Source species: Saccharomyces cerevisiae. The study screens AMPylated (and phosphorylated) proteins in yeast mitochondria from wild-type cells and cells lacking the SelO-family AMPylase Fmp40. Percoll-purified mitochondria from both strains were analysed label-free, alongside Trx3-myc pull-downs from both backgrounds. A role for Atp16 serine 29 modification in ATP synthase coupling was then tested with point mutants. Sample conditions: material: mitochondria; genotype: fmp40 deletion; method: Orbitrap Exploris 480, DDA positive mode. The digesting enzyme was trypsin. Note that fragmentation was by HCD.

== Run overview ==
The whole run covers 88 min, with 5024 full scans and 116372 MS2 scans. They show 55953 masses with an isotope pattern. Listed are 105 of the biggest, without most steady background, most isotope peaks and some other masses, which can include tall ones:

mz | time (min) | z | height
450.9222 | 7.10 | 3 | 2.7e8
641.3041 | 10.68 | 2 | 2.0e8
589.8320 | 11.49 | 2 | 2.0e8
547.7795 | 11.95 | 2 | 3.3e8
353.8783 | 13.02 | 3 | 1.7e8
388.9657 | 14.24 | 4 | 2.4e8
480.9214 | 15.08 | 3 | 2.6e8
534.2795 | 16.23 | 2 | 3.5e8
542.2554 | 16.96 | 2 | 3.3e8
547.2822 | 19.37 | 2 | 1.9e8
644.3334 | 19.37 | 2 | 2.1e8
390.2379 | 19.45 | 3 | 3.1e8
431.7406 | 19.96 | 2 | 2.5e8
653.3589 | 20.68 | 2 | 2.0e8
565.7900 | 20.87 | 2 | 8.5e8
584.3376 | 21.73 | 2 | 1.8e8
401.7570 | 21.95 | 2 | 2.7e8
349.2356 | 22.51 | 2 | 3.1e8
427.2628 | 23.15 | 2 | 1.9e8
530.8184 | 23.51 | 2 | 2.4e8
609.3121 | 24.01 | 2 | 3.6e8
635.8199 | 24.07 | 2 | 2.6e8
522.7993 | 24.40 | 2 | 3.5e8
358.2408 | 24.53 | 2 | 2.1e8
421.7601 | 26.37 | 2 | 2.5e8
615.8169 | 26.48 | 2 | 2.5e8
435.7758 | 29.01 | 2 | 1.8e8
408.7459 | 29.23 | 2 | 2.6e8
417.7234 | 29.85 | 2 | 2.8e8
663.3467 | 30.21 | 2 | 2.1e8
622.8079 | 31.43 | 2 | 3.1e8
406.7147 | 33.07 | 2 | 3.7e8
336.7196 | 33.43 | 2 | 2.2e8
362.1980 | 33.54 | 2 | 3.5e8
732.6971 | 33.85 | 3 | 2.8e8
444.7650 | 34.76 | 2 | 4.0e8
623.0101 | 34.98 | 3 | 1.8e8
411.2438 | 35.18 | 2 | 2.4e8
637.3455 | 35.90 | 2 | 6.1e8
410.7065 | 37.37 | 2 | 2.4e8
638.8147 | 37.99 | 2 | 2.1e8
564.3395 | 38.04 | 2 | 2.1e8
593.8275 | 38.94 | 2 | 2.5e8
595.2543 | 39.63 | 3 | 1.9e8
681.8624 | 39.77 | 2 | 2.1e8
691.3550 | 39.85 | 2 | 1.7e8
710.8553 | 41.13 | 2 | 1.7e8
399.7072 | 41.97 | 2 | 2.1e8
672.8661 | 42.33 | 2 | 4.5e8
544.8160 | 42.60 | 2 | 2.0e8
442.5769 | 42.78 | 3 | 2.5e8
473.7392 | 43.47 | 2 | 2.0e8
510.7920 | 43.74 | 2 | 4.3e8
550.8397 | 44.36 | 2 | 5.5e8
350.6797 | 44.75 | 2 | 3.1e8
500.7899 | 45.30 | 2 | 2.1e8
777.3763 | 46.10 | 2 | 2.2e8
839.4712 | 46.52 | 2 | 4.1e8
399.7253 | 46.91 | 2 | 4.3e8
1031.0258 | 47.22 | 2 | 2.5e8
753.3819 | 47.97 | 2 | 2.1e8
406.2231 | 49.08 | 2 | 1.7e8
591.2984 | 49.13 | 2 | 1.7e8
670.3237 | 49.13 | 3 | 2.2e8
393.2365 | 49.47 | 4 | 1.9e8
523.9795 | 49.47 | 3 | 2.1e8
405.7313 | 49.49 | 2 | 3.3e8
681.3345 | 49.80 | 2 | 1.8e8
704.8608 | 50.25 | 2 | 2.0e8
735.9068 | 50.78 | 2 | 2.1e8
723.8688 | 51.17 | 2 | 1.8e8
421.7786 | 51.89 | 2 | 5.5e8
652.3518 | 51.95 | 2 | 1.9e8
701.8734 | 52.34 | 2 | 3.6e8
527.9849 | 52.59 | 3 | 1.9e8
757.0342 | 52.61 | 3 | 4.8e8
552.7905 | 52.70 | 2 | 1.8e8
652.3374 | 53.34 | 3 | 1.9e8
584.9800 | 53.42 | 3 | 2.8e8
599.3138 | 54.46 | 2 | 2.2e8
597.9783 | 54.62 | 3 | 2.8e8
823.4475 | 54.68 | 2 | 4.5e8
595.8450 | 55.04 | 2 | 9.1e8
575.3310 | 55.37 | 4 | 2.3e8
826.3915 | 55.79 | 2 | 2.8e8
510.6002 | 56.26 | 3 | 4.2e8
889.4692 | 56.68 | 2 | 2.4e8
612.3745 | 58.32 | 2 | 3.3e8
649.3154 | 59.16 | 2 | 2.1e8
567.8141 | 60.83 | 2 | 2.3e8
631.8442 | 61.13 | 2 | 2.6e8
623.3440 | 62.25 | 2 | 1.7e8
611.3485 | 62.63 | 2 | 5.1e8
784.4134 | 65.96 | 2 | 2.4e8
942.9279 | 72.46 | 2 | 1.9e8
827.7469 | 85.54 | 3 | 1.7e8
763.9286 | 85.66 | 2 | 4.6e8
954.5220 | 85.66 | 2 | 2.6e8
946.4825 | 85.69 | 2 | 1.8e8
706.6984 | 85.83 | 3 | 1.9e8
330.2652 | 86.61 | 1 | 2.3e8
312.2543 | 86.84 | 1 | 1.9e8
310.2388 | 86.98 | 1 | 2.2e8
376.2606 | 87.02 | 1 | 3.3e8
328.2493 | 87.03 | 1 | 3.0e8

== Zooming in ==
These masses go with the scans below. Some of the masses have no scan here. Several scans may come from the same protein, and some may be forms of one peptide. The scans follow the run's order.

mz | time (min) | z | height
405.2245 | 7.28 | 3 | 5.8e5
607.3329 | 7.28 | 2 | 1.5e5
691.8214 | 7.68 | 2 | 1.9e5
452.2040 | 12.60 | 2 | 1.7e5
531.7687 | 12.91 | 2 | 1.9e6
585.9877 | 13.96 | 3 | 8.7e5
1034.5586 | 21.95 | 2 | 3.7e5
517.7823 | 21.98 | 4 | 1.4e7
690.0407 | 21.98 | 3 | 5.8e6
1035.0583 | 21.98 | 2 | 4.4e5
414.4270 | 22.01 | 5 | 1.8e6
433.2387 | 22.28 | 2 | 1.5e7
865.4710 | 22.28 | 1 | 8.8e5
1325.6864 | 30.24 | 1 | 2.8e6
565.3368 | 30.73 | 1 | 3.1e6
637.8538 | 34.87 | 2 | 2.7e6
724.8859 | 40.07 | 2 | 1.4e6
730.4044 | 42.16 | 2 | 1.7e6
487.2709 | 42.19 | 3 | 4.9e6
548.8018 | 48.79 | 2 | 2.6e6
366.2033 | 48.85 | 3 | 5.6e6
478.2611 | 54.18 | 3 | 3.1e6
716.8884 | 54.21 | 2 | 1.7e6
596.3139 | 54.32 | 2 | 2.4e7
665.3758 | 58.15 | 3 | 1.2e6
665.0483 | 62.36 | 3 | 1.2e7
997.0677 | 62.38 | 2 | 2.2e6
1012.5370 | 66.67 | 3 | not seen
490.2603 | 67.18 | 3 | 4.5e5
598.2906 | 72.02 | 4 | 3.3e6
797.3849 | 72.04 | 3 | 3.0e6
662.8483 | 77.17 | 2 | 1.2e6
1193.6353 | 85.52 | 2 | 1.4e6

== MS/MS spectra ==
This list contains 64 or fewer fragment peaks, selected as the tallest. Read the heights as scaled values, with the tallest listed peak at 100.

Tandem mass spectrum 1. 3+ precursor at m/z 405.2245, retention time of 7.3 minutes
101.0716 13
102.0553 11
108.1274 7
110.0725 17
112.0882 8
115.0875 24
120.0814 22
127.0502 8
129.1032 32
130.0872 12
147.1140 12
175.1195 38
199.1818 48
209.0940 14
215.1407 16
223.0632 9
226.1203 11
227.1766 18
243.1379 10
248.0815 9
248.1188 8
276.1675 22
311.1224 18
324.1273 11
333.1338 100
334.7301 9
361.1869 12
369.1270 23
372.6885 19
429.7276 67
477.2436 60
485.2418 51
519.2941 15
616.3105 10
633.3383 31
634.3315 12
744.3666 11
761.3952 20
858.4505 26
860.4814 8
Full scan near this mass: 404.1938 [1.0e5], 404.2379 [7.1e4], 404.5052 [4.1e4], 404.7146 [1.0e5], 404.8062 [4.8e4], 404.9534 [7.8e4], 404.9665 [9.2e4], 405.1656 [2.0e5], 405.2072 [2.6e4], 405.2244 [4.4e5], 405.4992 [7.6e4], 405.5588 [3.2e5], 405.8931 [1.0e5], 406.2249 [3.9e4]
Interpretation: LLEPQNDKTR
Confidence: confident, 99%
Source protein: Small ribosomal subunit protein bS1m (MRP51, Q02950)
Explained peaks: Imm-Q (101.0716), Imm-E (102.0553), Imm-R-NH3 (112.0882), y1 (175.1195), a2 (199.1818), internal-LE-CO (215.1407), internal-PQ (226.1203), b2 (227.1766), internal-LE (243.1379), y2 (276.1675), y6-NH3^2 (372.6885), y7^2 (429.7276), y8-H2O^2 (485.2418), y4 (519.2941), y5-NH3 (616.3105), y5 (633.3383), y6-NH3 (744.3666), y6 (761.3952), y7 (858.4505)

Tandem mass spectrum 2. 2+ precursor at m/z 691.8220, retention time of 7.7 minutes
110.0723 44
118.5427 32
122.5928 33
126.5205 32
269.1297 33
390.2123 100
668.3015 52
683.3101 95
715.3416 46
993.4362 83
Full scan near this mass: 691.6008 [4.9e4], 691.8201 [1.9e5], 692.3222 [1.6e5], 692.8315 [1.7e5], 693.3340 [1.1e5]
Interpretation: RENVTDYDSQR
Confidence: tentative, 60%
Competing matches: another sequence or form - tentative, 40%
Source protein: COX3 mRNA-specific translational activator PET494 (PET494, P07390), if the peptide is right
Explained peaks: b2-NH3 (269.1297), y3 (390.2123), y5 (668.3015), p-NH3^2 (683.3101), b6 (715.3416), b8 (993.4362)

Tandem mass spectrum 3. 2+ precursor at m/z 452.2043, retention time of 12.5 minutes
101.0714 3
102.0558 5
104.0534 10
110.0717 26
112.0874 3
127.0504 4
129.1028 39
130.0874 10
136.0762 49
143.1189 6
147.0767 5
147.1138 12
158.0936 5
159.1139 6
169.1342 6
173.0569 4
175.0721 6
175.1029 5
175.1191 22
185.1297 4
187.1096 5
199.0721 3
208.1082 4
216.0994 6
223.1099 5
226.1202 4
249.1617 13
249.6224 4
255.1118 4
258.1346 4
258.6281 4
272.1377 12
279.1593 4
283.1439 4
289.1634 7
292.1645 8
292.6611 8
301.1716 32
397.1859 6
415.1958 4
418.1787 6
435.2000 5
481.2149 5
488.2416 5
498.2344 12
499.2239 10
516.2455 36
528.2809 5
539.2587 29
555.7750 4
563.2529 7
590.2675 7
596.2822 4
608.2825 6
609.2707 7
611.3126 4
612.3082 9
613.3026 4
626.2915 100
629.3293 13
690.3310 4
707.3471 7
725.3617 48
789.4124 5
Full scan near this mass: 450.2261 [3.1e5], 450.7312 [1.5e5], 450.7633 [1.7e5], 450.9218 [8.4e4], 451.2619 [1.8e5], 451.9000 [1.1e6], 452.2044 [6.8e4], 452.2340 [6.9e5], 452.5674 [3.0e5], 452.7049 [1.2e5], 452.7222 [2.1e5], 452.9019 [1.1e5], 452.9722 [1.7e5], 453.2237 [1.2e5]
Interpretation: none found

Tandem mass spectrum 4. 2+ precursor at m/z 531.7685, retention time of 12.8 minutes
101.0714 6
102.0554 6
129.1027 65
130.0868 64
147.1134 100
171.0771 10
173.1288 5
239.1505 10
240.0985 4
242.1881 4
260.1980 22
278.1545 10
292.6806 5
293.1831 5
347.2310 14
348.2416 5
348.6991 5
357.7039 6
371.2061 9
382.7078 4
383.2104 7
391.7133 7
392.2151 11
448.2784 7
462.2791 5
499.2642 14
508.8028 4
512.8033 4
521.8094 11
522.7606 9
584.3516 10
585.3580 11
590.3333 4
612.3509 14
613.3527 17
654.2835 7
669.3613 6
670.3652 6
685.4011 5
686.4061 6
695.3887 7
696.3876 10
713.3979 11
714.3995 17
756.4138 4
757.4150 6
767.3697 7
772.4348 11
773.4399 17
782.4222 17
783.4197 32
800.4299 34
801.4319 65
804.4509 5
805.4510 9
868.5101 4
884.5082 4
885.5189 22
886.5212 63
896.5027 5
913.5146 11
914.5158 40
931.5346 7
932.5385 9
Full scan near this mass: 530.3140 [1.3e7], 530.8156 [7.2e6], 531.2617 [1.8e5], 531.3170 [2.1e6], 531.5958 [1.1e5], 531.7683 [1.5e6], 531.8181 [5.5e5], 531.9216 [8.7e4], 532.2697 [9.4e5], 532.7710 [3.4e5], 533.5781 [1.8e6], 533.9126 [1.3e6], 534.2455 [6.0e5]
Interpretation: QSEQQALMK
Confidence: confident, 99%
Source protein: Assembly factor CBP4 (CBP4, P37267)
Explained peaks: a1 (101.0714), Imm-E (102.0554), y1-H2O (129.1027), y1-NH3 (130.0868), y1 (147.1134), y2 (278.1545), y4 (462.2791), p-H2O^2 (522.7606), y5 (590.3333), b6-H2O (654.2835), b7-H2O (767.3697)

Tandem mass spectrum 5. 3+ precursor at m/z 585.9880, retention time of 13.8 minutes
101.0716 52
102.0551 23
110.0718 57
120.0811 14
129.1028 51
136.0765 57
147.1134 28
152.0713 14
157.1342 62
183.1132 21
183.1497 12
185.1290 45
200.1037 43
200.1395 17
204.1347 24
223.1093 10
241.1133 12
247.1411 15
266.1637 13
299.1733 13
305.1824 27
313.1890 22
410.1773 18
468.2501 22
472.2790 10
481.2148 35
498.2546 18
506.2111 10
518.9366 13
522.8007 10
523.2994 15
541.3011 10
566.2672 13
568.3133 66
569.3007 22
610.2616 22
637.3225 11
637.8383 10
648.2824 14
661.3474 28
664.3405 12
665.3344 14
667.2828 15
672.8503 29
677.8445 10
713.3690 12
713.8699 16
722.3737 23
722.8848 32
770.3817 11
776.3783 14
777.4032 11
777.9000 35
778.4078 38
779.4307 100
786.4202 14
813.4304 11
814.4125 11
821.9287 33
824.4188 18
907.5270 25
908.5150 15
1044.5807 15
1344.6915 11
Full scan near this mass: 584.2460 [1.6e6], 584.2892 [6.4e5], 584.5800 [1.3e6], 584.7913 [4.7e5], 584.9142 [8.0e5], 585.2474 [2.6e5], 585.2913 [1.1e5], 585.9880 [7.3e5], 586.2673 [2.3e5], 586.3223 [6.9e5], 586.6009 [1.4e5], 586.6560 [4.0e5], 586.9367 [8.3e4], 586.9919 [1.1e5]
Interpretation: IAQVANN(+0.98)HKPLTYTGK
Confidence: tentative, 50%
Competing matches: IAQVAN(+0.98)NHKPLTYTGK - tentative, 50%
Source protein: Small ribosomal subunit protein bS1m (MRP51, Q02950)
Explained peaks for the first candidate: Imm-Q (101.0716), Imm-H (110.0718), y1-H2O (129.1028), Imm-Y (136.0765), y1 (147.1134), a2 (157.1342), b2 (185.1290), internal-AQ (200.1037), y2 (204.1347), internal-HK (266.1637), internal-AQV (299.1733), y3 (305.1824), b3 (313.1890), y4 (468.2501), y9^2 (522.8007), y5 (569.3007), y11^2 (637.3225), y12-NH3^2 (664.3405), y12^2 (672.8503), y13-H2O^2 (713.3690), y13-NH3^2 (713.8699), y13^2 (722.3737), y14-H2O^2 (777.4032), y14-NH3^2 (777.9000), y14-NH3^2 isotope (778.4078), y7 (779.4307), y14^2 (786.4202), y15-NH3^2 (813.4304), y15^2 (821.9287), y8 (907.5270), y9 (1044.5807), y12 (1344.6915)

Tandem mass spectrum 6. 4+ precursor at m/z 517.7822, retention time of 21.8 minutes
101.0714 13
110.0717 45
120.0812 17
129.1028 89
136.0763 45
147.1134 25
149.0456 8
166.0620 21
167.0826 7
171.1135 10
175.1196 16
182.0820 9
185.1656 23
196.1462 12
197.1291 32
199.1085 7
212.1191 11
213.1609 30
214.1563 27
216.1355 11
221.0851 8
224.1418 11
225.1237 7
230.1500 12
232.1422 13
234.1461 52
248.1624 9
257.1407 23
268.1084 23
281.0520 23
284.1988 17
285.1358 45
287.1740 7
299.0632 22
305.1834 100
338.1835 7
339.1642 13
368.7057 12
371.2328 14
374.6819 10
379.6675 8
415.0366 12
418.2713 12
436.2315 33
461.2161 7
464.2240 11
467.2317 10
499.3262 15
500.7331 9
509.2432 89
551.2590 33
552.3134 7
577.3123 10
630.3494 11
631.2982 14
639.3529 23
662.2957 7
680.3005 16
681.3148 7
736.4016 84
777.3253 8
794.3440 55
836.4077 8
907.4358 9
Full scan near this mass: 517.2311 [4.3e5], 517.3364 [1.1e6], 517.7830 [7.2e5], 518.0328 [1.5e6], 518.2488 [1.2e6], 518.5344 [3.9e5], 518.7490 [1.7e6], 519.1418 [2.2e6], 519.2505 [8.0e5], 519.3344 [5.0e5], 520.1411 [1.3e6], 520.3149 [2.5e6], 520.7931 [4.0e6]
Interpretation: FHPTHQIIETKPSTLYR
Confidence: fairly confident, 90%
Source protein: Small ribosomal subunit protein bS1m (MRP51, Q02950)
Explained peaks: Imm-Q (101.0714), Imm-H (110.0717), Imm-F (120.0812), Imm-Y (136.0763), y1 (175.1196), a2 (257.1407), b2 (285.1358), y2 (338.1835), y6^2 (368.7057), b6^2 (374.6819), internal-PTHQ (464.2240), y4 (552.3134), internal-PTHQI (577.3123), y5 (639.3529), y6 (736.4016)
Likely also present: QLNEDGFGR [z=2] - y2 (232.1422), y4 (436.2315), y5 (551.2590), y6 (680.3005), y7 (794.3440), y8 (907.4358)

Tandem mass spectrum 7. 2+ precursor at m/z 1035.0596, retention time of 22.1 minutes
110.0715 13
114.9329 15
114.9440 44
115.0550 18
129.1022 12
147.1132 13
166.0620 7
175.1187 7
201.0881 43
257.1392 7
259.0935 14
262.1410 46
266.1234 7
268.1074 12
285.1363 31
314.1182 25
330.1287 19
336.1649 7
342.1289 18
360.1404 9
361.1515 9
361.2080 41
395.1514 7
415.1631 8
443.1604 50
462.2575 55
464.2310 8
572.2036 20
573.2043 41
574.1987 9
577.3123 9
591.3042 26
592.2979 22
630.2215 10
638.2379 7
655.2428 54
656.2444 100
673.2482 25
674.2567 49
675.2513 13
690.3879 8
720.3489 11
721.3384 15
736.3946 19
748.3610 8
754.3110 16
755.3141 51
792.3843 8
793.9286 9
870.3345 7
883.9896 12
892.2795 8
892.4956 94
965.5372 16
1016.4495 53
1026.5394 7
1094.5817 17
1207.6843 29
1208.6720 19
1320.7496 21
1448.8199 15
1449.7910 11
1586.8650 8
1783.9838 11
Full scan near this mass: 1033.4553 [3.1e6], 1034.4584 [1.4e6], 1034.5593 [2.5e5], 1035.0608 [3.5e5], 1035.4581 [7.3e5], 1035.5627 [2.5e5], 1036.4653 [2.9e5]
Interpretation: FHPTHQIIETKPSTLYR picked at isotope +1
Confidence: confident, 99%
Source protein: Small ribosomal subunit protein bS1m (MRP51, Q02950)
Explained peaks: Imm-H (110.0715), y1 (175.1187), a2 (257.1392), b2 (285.1363), internal-PTHQ (464.2310), internal-PTHQI (577.3123), y6 (736.3946), b6 (748.3610), y15-NH3^2 (883.9896), y15^2 (892.4956), y8 (965.5372), y9 (1094.5817), y10 (1207.6843), y11 (1320.7496), y12 (1448.8199), y15 (1783.9838)

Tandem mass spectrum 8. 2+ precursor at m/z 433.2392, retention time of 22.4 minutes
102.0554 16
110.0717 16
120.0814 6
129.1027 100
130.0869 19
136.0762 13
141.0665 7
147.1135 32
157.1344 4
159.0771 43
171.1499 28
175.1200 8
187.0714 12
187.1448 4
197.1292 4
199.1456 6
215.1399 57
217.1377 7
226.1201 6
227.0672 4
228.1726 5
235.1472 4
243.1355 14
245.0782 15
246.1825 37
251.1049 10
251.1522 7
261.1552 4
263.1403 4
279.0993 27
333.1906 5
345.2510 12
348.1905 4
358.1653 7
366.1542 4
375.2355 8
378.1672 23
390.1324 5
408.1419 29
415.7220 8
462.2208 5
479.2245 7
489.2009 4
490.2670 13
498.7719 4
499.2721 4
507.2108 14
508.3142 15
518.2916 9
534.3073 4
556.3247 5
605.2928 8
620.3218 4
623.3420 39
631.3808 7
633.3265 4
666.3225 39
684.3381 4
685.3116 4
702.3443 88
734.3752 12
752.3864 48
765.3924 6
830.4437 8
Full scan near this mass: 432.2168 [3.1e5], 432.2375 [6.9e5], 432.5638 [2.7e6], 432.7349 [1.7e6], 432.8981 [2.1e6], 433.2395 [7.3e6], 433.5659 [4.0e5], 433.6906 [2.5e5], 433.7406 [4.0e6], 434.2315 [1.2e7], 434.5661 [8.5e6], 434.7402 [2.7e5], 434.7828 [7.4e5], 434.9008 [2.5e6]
Interpretation: LEDYVVK
Confidence: confident, 99%
Source protein: Small ribosomal subunit protein bS1m (MRP51, Q02950)
Explained peaks: Imm-E (102.0554), y1-H2O (129.1027), y1-NH3 (130.0869), Imm-Y (136.0762), y1 (147.1135), a2 (215.1399), y2-H2O (228.1726), b2 (243.1355), y2 (246.1825), y3 (345.2510), b3 (358.1653), internal-DYV (378.1672), internal-EDY-H2O (390.1324), internal-EDY (408.1419), internal-EDYV (507.2108), y4 (508.3142), y5 (623.3420), y6-H2O (734.3752), y6 (752.3864)

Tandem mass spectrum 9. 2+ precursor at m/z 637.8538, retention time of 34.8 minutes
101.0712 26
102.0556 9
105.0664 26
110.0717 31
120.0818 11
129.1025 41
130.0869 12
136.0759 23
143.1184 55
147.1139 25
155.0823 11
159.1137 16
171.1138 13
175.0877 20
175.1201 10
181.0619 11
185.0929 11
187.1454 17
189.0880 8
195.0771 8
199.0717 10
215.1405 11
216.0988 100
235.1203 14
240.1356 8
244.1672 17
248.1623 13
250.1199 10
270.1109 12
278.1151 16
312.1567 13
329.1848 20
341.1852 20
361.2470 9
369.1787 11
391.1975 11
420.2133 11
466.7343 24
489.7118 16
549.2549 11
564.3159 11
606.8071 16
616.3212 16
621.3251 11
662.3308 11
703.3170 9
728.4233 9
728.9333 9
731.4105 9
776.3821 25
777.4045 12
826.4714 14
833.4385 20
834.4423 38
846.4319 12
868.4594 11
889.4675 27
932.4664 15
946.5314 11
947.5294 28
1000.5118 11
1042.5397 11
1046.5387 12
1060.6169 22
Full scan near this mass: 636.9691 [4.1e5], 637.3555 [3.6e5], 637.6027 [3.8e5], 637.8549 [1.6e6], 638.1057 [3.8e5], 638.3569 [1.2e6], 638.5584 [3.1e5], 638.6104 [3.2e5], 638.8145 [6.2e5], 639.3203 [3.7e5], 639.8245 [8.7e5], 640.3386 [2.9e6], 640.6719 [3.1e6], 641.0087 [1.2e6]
Interpretation: SQILGTISQAEK
Confidence: fairly confident, 90%
Source protein: COX3 mRNA-specific translational activator PET494 (PET494, P07390)
Explained peaks: Imm-Q (101.0712), Imm-E (102.0556), y1-H2O (129.1025), y1-NH3 (130.0869), y1 (147.1139), b2-NH3 (199.0717), b2 (216.0988), b3-NH3 (312.1567), b3 (329.1848), y8 (833.4385), y9 (946.5314)

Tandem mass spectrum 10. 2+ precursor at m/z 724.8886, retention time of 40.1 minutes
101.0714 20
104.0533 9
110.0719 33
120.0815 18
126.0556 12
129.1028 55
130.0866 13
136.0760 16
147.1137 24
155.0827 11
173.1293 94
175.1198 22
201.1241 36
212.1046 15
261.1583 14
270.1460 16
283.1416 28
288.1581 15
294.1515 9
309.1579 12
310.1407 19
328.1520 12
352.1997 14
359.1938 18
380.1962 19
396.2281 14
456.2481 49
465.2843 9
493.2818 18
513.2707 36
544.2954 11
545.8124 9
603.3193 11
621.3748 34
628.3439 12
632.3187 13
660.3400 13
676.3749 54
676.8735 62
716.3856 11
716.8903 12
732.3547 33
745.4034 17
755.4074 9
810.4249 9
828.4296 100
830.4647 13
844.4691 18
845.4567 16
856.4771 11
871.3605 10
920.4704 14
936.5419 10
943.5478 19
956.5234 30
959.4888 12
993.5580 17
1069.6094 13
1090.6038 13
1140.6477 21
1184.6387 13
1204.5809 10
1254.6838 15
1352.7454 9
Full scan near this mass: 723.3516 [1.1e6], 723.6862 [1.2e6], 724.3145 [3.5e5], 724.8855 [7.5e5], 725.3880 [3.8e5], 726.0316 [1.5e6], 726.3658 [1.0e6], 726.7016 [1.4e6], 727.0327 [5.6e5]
Interpretation: TVSLQTFQHLM(+15.99)K
Confidence: confident, 99%
Source protein: Iron-sulfur clusters transporter ATM1, mitochondrial (ATM1, P40416)
Explained peaks: Imm-Q (101.0714), Imm-M (104.0533), Imm-H (110.0719), Imm-F (120.0815), y1-H2O (129.1028), y1-NH3 (130.0866), y1 (147.1137), a2 (173.1293), b2 (201.1241), b3-H2O (270.1460), b3 (288.1581), y2 (294.1515), y4 (544.2954), y7-CH4SO (856.4771), y7 (920.4704)

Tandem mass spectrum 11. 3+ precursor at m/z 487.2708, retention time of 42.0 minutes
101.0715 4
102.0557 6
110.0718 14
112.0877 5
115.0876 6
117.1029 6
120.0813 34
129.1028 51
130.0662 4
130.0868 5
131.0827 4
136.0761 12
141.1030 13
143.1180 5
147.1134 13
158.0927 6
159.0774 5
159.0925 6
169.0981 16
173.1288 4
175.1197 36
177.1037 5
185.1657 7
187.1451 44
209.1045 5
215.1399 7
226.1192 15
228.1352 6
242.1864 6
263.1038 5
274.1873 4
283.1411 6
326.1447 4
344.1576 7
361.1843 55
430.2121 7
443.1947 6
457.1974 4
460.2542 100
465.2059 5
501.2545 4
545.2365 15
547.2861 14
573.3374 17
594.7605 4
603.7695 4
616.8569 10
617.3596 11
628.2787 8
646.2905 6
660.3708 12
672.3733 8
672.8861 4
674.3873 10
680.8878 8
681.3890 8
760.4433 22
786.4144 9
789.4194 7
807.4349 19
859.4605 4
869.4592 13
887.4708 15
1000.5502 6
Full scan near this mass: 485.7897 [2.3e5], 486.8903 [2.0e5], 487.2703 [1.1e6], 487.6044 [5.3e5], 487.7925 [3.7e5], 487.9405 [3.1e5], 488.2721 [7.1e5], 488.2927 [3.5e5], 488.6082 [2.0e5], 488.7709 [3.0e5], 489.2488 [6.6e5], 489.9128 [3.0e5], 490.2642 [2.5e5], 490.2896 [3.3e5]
Interpretation: KLPQGFDTIVGER
Confidence: confident, 99%
Source protein: Iron-sulfur clusters transporter ATM1, mitochondrial (ATM1, P40416)
Explained peaks: Imm-Q (101.0715), Imm-E (102.0557), Imm-R-NH3 (112.0877), Imm-F (120.0813), y1-NH3 (158.0927), y1 (175.1197), internal-TI-CO (187.1451), internal-TI (215.1399), internal-PQ (226.1192), b2 (242.1864), internal-FD (263.1038), internal-PQG (283.1411), y3-NH3 (344.1576), y3 (361.1843), internal-PQGF (430.2121), y4 (460.2542), internal-PQGFD (545.2365), y5 (573.3374), internal-PQGFDT (646.2905), y6 (674.3873), b7 (786.4144), y7 (789.4194), b8-H2O (869.4592), b8 (887.4708), b9 (1000.5502)

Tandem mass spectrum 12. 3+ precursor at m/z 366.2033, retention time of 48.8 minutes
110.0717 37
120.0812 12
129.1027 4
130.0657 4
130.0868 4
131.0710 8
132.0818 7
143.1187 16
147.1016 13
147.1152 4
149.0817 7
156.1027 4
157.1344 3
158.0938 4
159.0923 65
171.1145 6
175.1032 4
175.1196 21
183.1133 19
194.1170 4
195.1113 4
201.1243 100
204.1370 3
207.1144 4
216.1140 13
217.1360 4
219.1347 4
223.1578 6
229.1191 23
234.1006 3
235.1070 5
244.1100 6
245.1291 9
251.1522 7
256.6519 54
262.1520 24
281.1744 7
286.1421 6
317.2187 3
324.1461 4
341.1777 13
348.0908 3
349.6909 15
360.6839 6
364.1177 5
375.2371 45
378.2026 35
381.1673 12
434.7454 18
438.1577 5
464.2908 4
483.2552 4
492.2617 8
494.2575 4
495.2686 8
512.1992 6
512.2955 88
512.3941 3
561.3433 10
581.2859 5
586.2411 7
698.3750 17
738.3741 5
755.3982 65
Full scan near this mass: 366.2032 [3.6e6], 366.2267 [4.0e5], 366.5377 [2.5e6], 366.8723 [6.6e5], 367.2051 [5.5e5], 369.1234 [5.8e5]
Interpretation: LDLGWHLSR
Confidence: confident, 99%
Source protein: Iron-sulfur clusters transporter ATM1, mitochondrial (ATM1, P40416)
Explained peaks: Imm-H (110.0717), internal-LG-CO (143.1187), y1-NH3 (158.0938), Imm-W (159.0923), internal-LG (171.1145), y1 (175.1196), a2 (201.1243), internal-GW-CO (216.1140), internal-HL-CO (223.1578), b2 (229.1191), internal-GW (244.1100), internal-HL (251.1522), y4^2 (256.6519), y2 (262.1520), internal-DLG (286.1421), internal-WH (324.1461), y5-NH3^2 (341.1777), y5^2 (349.6909), y3 (375.2371), y6^2 (378.2026), internal-GWH (381.1673), y7^2 (434.7454), y8-H2O^2 (483.2552), y8^2 (492.2617), y4-NH3 (495.2686), y4 (512.2955), y5 (698.3750), y6-NH3 (738.3741), y6 (755.3982)

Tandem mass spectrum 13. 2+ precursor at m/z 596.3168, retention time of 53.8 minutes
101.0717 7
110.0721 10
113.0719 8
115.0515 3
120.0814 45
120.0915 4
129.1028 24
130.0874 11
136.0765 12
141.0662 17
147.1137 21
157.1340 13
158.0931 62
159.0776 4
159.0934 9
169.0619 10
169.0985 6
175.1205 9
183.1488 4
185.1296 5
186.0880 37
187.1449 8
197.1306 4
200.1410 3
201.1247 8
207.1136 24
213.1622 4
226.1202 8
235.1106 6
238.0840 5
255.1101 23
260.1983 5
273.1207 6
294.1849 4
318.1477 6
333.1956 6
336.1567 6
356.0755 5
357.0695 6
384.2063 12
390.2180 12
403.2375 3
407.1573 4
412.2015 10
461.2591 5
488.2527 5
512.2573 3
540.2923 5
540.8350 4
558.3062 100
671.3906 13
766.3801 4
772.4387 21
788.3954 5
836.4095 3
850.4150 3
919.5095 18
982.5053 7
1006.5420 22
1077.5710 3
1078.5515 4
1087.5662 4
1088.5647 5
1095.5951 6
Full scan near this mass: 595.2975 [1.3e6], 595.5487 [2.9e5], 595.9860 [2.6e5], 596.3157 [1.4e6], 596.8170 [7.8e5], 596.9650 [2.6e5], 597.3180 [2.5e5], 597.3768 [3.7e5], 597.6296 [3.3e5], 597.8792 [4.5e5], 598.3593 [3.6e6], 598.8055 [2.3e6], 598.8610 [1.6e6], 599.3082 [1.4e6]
Interpretation: NASFTIPAGWK
Confidence: confident, 99%
Source protein: Iron-sulfur clusters transporter ATM1, mitochondrial (ATM1, P40416)
Explained peaks: Imm-F (120.0814), y1-H2O (129.1028), y1-NH3 (130.0874), internal-AS-H2O (141.0662), y1 (147.1137), a2 (158.0931), internal-AS (159.0776), Imm-W (159.0934), b2-NH3 (169.0619), internal-PA (169.0985), b2 (186.0880), internal-SF-CO (207.1136), internal-PAG (226.1202), internal-SF (235.1106), b3-H2O (255.1101), b3 (273.1207), internal-SFT-H2O (318.1477), y2 (333.1956), internal-SFT (336.1567), y3 (390.2180), internal-PAGW (412.2015), y5 (558.3062), y6 (671.3906), y7 (772.4387), y8 (919.5095), y9 (1006.5420), y10 (1077.5710)

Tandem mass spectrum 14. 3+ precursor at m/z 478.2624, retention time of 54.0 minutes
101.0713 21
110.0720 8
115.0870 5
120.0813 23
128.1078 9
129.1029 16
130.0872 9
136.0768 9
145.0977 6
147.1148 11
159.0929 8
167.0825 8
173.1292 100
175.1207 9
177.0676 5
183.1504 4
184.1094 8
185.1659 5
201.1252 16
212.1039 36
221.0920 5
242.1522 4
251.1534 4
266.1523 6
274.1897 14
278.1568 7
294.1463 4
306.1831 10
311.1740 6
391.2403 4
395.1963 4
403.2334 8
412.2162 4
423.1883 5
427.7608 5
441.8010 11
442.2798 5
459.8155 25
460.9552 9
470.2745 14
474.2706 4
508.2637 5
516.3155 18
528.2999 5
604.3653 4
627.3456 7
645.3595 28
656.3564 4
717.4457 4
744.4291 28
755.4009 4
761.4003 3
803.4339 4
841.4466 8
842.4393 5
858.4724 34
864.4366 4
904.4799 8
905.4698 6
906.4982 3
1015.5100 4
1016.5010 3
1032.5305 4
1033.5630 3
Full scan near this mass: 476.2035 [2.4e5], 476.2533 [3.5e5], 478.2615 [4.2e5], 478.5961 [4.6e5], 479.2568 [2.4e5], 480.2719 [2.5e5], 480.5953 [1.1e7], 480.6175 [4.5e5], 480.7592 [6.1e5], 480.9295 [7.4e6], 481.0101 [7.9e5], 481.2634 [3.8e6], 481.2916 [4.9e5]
Compared with scan 10, the neutral mass is about 16.00 Da lighter. Recurring here: scan 10's b2 and y1. Shifted by that mass: scan 10's y2 to 278.1568, y4 to 528.2999, y7 to 904.4799.
Interpretation: TVSLQTFQHLMK
Confidence: confident, 99%
Source protein: Iron-sulfur clusters transporter ATM1, mitochondrial (ATM1, P40416)
Explained peaks: Imm-Q (101.0713), Imm-H (110.0720), Imm-F (120.0813), y1-H2O (129.1029), y1-NH3 (130.0872), y1 (147.1148), a2 (173.1292), b2 (201.1252), y2 (278.1568), y3 (391.2403), y8-NH3^2 (508.2637), y4 (528.2999), y5 (656.3564), y6 (803.4339), y7 (904.4799), b8 (905.4698), y8-NH3 (1015.5100), y8 (1032.5305)

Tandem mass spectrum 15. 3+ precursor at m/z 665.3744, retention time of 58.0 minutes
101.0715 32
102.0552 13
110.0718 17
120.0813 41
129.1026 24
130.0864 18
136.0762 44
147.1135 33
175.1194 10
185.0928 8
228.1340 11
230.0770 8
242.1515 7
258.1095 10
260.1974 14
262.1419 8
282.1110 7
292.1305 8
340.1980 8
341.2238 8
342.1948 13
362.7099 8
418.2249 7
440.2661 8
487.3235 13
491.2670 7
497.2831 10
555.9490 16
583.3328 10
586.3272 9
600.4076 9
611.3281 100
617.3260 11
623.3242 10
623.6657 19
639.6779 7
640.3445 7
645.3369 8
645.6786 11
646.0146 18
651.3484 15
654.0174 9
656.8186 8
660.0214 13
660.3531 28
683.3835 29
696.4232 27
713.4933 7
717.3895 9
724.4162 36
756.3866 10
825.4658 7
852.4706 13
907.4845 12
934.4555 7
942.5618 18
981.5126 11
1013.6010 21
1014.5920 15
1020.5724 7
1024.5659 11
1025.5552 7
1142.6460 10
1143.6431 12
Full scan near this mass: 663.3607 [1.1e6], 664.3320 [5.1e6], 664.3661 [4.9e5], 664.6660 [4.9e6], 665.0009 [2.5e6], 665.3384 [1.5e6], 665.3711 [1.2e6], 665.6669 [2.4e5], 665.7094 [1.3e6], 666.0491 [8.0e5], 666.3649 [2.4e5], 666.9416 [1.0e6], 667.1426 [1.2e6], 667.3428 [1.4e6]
Interpretation: RPSVGNIQEANN(+0.98)LLNIIK
Confidence: tentative, 55%
Competing matches: RPSVGNIQEAN(+0.98)NLLNIIK - tentative, 45%
Source protein: Small ribosomal subunit protein bS1m (MRP51, Q02950)
Explained peaks for the first candidate: Imm-Q (101.0715), Imm-E (102.0552), y1-H2O (129.1026), y1-NH3 (130.0864), y1 (147.1135), y2 (260.1974), b7^2 (362.7099), b8-NH3^2 (418.2249), b4 (440.2661), y4 (487.3235), b9^2 (491.2670), b5 (497.2831), a6 (583.3328), y5 (600.4076), b6 (611.3281), y12-H2O^2 (683.3835), y6 (713.4933), b7 (724.4162), b8 (852.4706), y8 (942.5618), b9 (981.5126), y9 (1013.6010), y10 (1142.6460), y10 isotope (1143.6431)

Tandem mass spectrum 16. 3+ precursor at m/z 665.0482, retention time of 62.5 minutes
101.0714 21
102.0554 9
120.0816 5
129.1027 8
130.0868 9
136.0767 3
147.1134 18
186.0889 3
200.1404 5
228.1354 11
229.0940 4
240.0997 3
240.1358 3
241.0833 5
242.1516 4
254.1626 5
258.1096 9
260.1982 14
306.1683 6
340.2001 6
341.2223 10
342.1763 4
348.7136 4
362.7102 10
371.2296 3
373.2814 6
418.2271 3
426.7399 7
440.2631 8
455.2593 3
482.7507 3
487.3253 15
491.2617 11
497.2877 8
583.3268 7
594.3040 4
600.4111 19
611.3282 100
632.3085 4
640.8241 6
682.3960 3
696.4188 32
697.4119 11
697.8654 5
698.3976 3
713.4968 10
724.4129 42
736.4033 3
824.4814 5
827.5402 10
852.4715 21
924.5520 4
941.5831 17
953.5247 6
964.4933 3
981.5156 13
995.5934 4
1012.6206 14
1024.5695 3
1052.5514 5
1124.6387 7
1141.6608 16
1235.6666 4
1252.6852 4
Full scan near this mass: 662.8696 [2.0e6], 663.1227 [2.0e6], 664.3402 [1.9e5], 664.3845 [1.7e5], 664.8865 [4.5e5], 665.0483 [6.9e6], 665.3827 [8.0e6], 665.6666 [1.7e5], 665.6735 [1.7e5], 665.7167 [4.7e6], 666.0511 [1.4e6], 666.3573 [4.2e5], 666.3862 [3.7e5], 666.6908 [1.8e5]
Interpretation: RPSVGNIQEANNLLNIIK
Confidence: confident, 99%
Source protein: Small ribosomal subunit protein bS1m (MRP51, Q02950)
Explained peaks: Imm-Q (101.0714), Imm-E (102.0554), y1-H2O (129.1027), y1-NH3 (130.0868), y1 (147.1134), internal-AN (186.0889), internal-NI-CO (200.1404), internal-NI (228.1354), internal-NN (229.0940), internal-QE-H2O (240.0997), internal-IQ (242.1516), b2 (254.1626), internal-QE (258.1096), y2 (260.1982), b6^2 (306.1683), internal-NLL (341.2223), internal-NNL (342.1763), b7^2 (362.7102), y3 (373.2814), b8-NH3^2 (418.2271), b8^2 (426.7399), b4 (440.2631), b9-NH3^2 (482.7507), y4 (487.3253), b9^2 (491.2617), b5 (497.2877), b6-NH3 (594.3040), y5 (600.4111), b6 (611.3282), b12-NH3^2 (632.3085), b12^2 (640.8241), a7 (696.4188), y6 (713.4968), b7 (724.4129), a8 (824.4814), y7 (827.5402), b8 (852.4715), y8-NH3 (924.5520), y8 (941.5831), a9 (953.5247), b9-NH3 (964.4933), b9 (981.5156), y9-NH3 (995.5934), y9 (1012.6206), b10 (1052.5514), y10-NH3 (1124.6387), y10 (1141.6608), y11-NH3 (1252.6852)

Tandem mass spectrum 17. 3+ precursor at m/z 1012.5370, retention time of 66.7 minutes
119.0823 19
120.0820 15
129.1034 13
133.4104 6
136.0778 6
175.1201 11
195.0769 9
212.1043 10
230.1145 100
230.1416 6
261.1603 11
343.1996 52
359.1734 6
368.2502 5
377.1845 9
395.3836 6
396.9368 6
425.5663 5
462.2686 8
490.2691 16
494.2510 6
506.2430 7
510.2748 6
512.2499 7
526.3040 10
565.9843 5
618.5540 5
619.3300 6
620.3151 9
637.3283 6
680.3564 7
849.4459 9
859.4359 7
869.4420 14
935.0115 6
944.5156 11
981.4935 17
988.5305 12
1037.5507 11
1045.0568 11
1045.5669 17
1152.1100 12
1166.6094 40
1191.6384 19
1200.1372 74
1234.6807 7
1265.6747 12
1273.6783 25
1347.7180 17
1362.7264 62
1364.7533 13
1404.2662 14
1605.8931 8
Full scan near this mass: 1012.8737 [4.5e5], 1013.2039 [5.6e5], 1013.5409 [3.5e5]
Interpretation: TQLFFPNVNSPSVNKPVPSISLETYTR
Confidence: fairly confident, 90%
Source protein: COX3 mRNA-specific translational activator PET494 (PET494, P07390)
Explained peaks: Imm-F (120.0820), Imm-Y (136.0778), y1 (175.1201), b2-H2O (212.1043), b2 (230.1145), internal-LF (261.1603), b3 (343.1996), internal-FPN (359.1734), b4 (490.2691), internal-FFPN (506.2430), internal-PNVNS (512.2499), internal-PSVNK (526.3040), b5-H2O (619.3300), b5-NH3 (620.3151), b5 (637.3283), y7 (869.4420), y17^2 (944.5156), y19^2 (1045.0568), y19^2 isotope (1045.5669), y10 (1166.6094), y22-NH3^2 (1191.6384), y22^2 (1200.1372), y11 (1265.6747), y23^2 (1273.6783), y12 (1362.7264)

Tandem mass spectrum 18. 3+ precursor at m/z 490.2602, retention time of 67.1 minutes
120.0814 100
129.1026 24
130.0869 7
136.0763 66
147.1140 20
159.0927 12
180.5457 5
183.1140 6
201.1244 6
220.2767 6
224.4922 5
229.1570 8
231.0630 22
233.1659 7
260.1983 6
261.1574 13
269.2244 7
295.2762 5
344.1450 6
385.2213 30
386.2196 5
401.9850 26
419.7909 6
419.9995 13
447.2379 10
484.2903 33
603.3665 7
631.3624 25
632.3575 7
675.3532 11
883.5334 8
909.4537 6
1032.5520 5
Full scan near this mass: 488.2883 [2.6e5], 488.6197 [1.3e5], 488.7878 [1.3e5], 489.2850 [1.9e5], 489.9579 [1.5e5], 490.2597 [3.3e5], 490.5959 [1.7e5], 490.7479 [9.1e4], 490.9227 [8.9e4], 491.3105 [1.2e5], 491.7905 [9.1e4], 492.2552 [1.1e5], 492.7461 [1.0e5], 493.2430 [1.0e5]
Interpretation: RIDVFYDLWNK
Confidence: confident, 99%
Source protein: COX3 mRNA-specific translational activator PET494 (PET494, P07390)
Explained peaks: Imm-F (120.0814), y1-H2O (129.1026), y1-NH3 (130.0869), Imm-Y (136.0763), y1 (147.1140), Imm-W (159.0927), y2 (261.1574), b3 (385.2213), y3 (447.2379), b4 (484.2903), a5 (603.3665), b5 (631.3624), y5 (675.3532), b7 (909.4537)

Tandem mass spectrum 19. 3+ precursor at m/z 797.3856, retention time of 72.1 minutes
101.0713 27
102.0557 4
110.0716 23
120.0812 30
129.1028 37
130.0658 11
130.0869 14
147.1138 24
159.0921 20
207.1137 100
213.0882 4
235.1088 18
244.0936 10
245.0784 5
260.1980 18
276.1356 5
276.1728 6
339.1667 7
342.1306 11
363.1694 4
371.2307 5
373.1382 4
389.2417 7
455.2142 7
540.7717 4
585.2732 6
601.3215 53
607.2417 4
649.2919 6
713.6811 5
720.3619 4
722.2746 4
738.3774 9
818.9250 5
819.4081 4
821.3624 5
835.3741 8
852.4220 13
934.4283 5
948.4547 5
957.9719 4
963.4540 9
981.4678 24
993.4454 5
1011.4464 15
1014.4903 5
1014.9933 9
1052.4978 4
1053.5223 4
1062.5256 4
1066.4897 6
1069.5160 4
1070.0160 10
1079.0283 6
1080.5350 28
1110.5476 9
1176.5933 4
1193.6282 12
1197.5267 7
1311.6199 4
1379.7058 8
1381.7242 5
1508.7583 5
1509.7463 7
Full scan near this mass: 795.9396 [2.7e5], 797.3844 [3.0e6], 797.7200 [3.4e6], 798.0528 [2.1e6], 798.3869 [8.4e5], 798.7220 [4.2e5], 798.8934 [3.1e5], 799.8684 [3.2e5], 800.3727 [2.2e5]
Interpretation: SFQDEFKEWLVENHPDELK
Confidence: confident, 99%
Source protein: Small ribosomal subunit protein bS1m (MRP51, Q02950)
Explained peaks: Imm-Q (101.0713), Imm-E (102.0557), Imm-H (110.0716), Imm-F (120.0812), y1-H2O (129.1028), y1-NH3 (130.0869), y1 (147.1138), Imm-W (159.0921), a2 (207.1137), internal-PD (213.0882), b2 (235.1088), internal-QD (244.0936), internal-DE (245.0784), y2 (260.1980), internal-FQ (276.1356), internal-FK (276.1728), internal-PDE (342.1306), b3 (363.1694), y3-H2O (371.2307), internal-QDE (373.1382), y3 (389.2417), internal-PDEL (455.2142), y9^2 (540.7717), y5 (601.3215), b5 (607.2417), y6-H2O (720.3619), y6 (738.3774), y13^2 (818.9250), y7 (852.4220), y8-H2O (963.4540), y8 (981.4678), b8-H2O (993.4454), b8 (1011.4464), y16^2 (1014.4903), y16^2 isotope (1014.9933), y9-H2O (1062.5256), y17-H2O^2 (1069.5160), y17-NH3^2 (1070.0160), y9 (1080.5350), y10-NH3 (1176.5933), y10 (1193.6282), b9 (1197.5267), y11 (1379.7058), y12 (1508.7583)

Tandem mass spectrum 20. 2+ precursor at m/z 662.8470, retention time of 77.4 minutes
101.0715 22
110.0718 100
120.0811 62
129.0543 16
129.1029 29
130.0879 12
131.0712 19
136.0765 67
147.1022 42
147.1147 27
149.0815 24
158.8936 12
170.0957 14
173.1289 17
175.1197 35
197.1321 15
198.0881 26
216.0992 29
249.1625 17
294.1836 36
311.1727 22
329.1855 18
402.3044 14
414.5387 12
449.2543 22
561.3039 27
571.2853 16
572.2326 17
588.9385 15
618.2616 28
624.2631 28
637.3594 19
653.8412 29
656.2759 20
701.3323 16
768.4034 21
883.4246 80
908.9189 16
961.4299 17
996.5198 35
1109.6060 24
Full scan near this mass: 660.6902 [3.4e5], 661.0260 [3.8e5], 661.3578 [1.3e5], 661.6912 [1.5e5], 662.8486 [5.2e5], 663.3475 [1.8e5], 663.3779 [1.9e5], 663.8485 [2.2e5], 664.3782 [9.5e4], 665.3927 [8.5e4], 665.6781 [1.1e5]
Interpretation: QSLIDMETLFK
Confidence: confident, 99%
Source protein: Iron-sulfur clusters transporter ATM1, mitochondrial (ATM1, P40416)
Explained peaks: a1 (101.0715), Imm-F (120.0811), y1-H2O (129.1029), y1-NH3 (130.0879), y1 (147.1147), b2-H2O (198.0881), b2 (216.0992), y2 (294.1836), b3-H2O (311.1727), b3 (329.1855), y5 (637.3594), p-H2O^2 (653.8412), y6 (768.4034), y7 (883.4246), y8 (996.5198), y9 (1109.6060)

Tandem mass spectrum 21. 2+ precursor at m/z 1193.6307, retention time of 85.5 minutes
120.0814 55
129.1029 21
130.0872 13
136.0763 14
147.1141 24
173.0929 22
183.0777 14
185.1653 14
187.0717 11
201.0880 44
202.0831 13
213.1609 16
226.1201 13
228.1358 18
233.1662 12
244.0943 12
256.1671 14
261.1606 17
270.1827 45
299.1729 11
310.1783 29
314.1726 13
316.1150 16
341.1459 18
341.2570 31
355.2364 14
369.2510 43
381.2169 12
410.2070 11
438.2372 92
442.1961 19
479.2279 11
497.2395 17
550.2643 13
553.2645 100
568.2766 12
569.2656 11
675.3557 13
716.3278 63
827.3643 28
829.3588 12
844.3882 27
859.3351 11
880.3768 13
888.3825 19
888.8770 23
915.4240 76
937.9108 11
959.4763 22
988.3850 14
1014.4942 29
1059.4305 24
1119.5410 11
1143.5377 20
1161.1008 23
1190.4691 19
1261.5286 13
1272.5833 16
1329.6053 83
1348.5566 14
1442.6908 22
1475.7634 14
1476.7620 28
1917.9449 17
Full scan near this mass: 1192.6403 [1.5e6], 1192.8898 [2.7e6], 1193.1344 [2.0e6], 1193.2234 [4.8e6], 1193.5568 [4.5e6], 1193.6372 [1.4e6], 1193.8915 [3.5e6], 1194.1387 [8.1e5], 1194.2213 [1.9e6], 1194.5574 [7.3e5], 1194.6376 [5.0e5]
Interpretation: VIGVVPQDTPLFN(+0.98)DTIWENVK picked at isotope +1
Confidence: tentative, 60%
Competing matches: another sequence or form - tentative, 40%
Source protein: Iron-sulfur clusters transporter ATM1, mitochondrial (ATM1, P40416), if the peptide is right
Explained peaks: Imm-F (120.0814), y1-H2O (129.1029), y1-NH3 (130.0872), y1 (147.1141), a2 (185.1653), b2 (213.1609), b3 (270.1827), a4 (341.2570), b4 (369.2510), y5 (675.3557), y16^2 (959.4763), y9 (1119.5410), y12 (1476.7620), y16 (1917.9449)

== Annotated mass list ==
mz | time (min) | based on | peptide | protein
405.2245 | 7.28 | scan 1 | LLEPQNDKTR | MRP51
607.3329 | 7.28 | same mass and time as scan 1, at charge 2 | LLEPQNDKTR | MRP51
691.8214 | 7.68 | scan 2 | RENVTDYDSQR (uncertain) | PET494, if the peptide is right
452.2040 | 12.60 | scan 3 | unknown | -
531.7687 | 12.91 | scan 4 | QSEQQALMK | CBP4
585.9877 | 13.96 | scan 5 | IAQVANN(+0.98)HKPLTYTGK (site uncertain) | MRP51
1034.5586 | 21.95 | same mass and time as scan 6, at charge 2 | FHPTHQIIETKPSTLYR | MRP51
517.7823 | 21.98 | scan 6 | FHPTHQIIETKPSTLYR | MRP51
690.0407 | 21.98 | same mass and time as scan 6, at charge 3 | FHPTHQIIETKPSTLYR | MRP51
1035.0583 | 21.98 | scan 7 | FHPTHQIIETKPSTLYR picked at isotope +1 | MRP51
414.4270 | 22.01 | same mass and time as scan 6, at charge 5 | FHPTHQIIETKPSTLYR | MRP51
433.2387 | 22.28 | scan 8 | LEDYVVK | MRP51
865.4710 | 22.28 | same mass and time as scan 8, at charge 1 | LEDYVVK | MRP51
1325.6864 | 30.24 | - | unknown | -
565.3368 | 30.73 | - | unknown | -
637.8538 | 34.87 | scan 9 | SQILGTISQAEK | PET494
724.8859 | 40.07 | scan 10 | TVSLQTFQHLM(+15.99)K | ATM1
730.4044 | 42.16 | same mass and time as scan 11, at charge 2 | KLPQGFDTIVGER | ATM1
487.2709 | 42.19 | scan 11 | KLPQGFDTIVGER | ATM1
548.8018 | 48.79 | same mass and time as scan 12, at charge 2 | LDLGWHLSR | ATM1
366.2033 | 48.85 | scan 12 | LDLGWHLSR | ATM1
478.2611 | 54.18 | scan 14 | TVSLQTFQHLMK | ATM1
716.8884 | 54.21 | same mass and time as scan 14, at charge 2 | TVSLQTFQHLMK | ATM1
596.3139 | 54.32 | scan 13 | NASFTIPAGWK | ATM1
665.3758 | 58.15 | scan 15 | RPSVGNIQEANN(+0.98)LLNIIK (site uncertain) | MRP51
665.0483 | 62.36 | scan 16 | RPSVGNIQEANNLLNIIK | MRP51
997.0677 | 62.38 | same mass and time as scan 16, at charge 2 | RPSVGNIQEANNLLNIIK | MRP51
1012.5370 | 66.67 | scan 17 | TQLFFPNVNSPSVNKPVPSISLETYTR | PET494
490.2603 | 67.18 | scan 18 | RIDVFYDLWNK | PET494
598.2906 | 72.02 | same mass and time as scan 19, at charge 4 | SFQDEFKEWLVENHPDELK | MRP51
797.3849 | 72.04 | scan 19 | SFQDEFKEWLVENHPDELK | MRP51
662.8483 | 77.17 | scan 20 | QSLIDMETLFK | ATM1
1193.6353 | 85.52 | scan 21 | VIGVVPQDTPLFN(+0.98)DTIWENVK picked at isotope +1 (uncertain) | ATM1, if the peptide is right

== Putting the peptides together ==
- Scans 1, 5, 6, 7, 8, 15, 16 and 19: 6 peptides of Small ribosomal subunit protein bS1m (MRP51, Q02950). These scans cover residues 12-27, 29-45, 152-170, 176-182, 297-306 and 325-342 of its 344 residues.
- Scans 9, 17 and 18: 3 peptides of COX3 mRNA-specific translational activator PET494 (PET494, P07390). These scans cover residues 242-252, 367-393 and 450-461 of its 489 residues. Scan 2 may belong here too.
- Scans 10, 11, 12, 13, 14 and 20: 5 peptides of Iron-sulfur clusters transporter ATM1, mitochondrial (ATM1, P40416). These scans cover residues 189-209, 401-411, 454-464 and 557-569 of its 690 residues. Scan 21 may belong here too.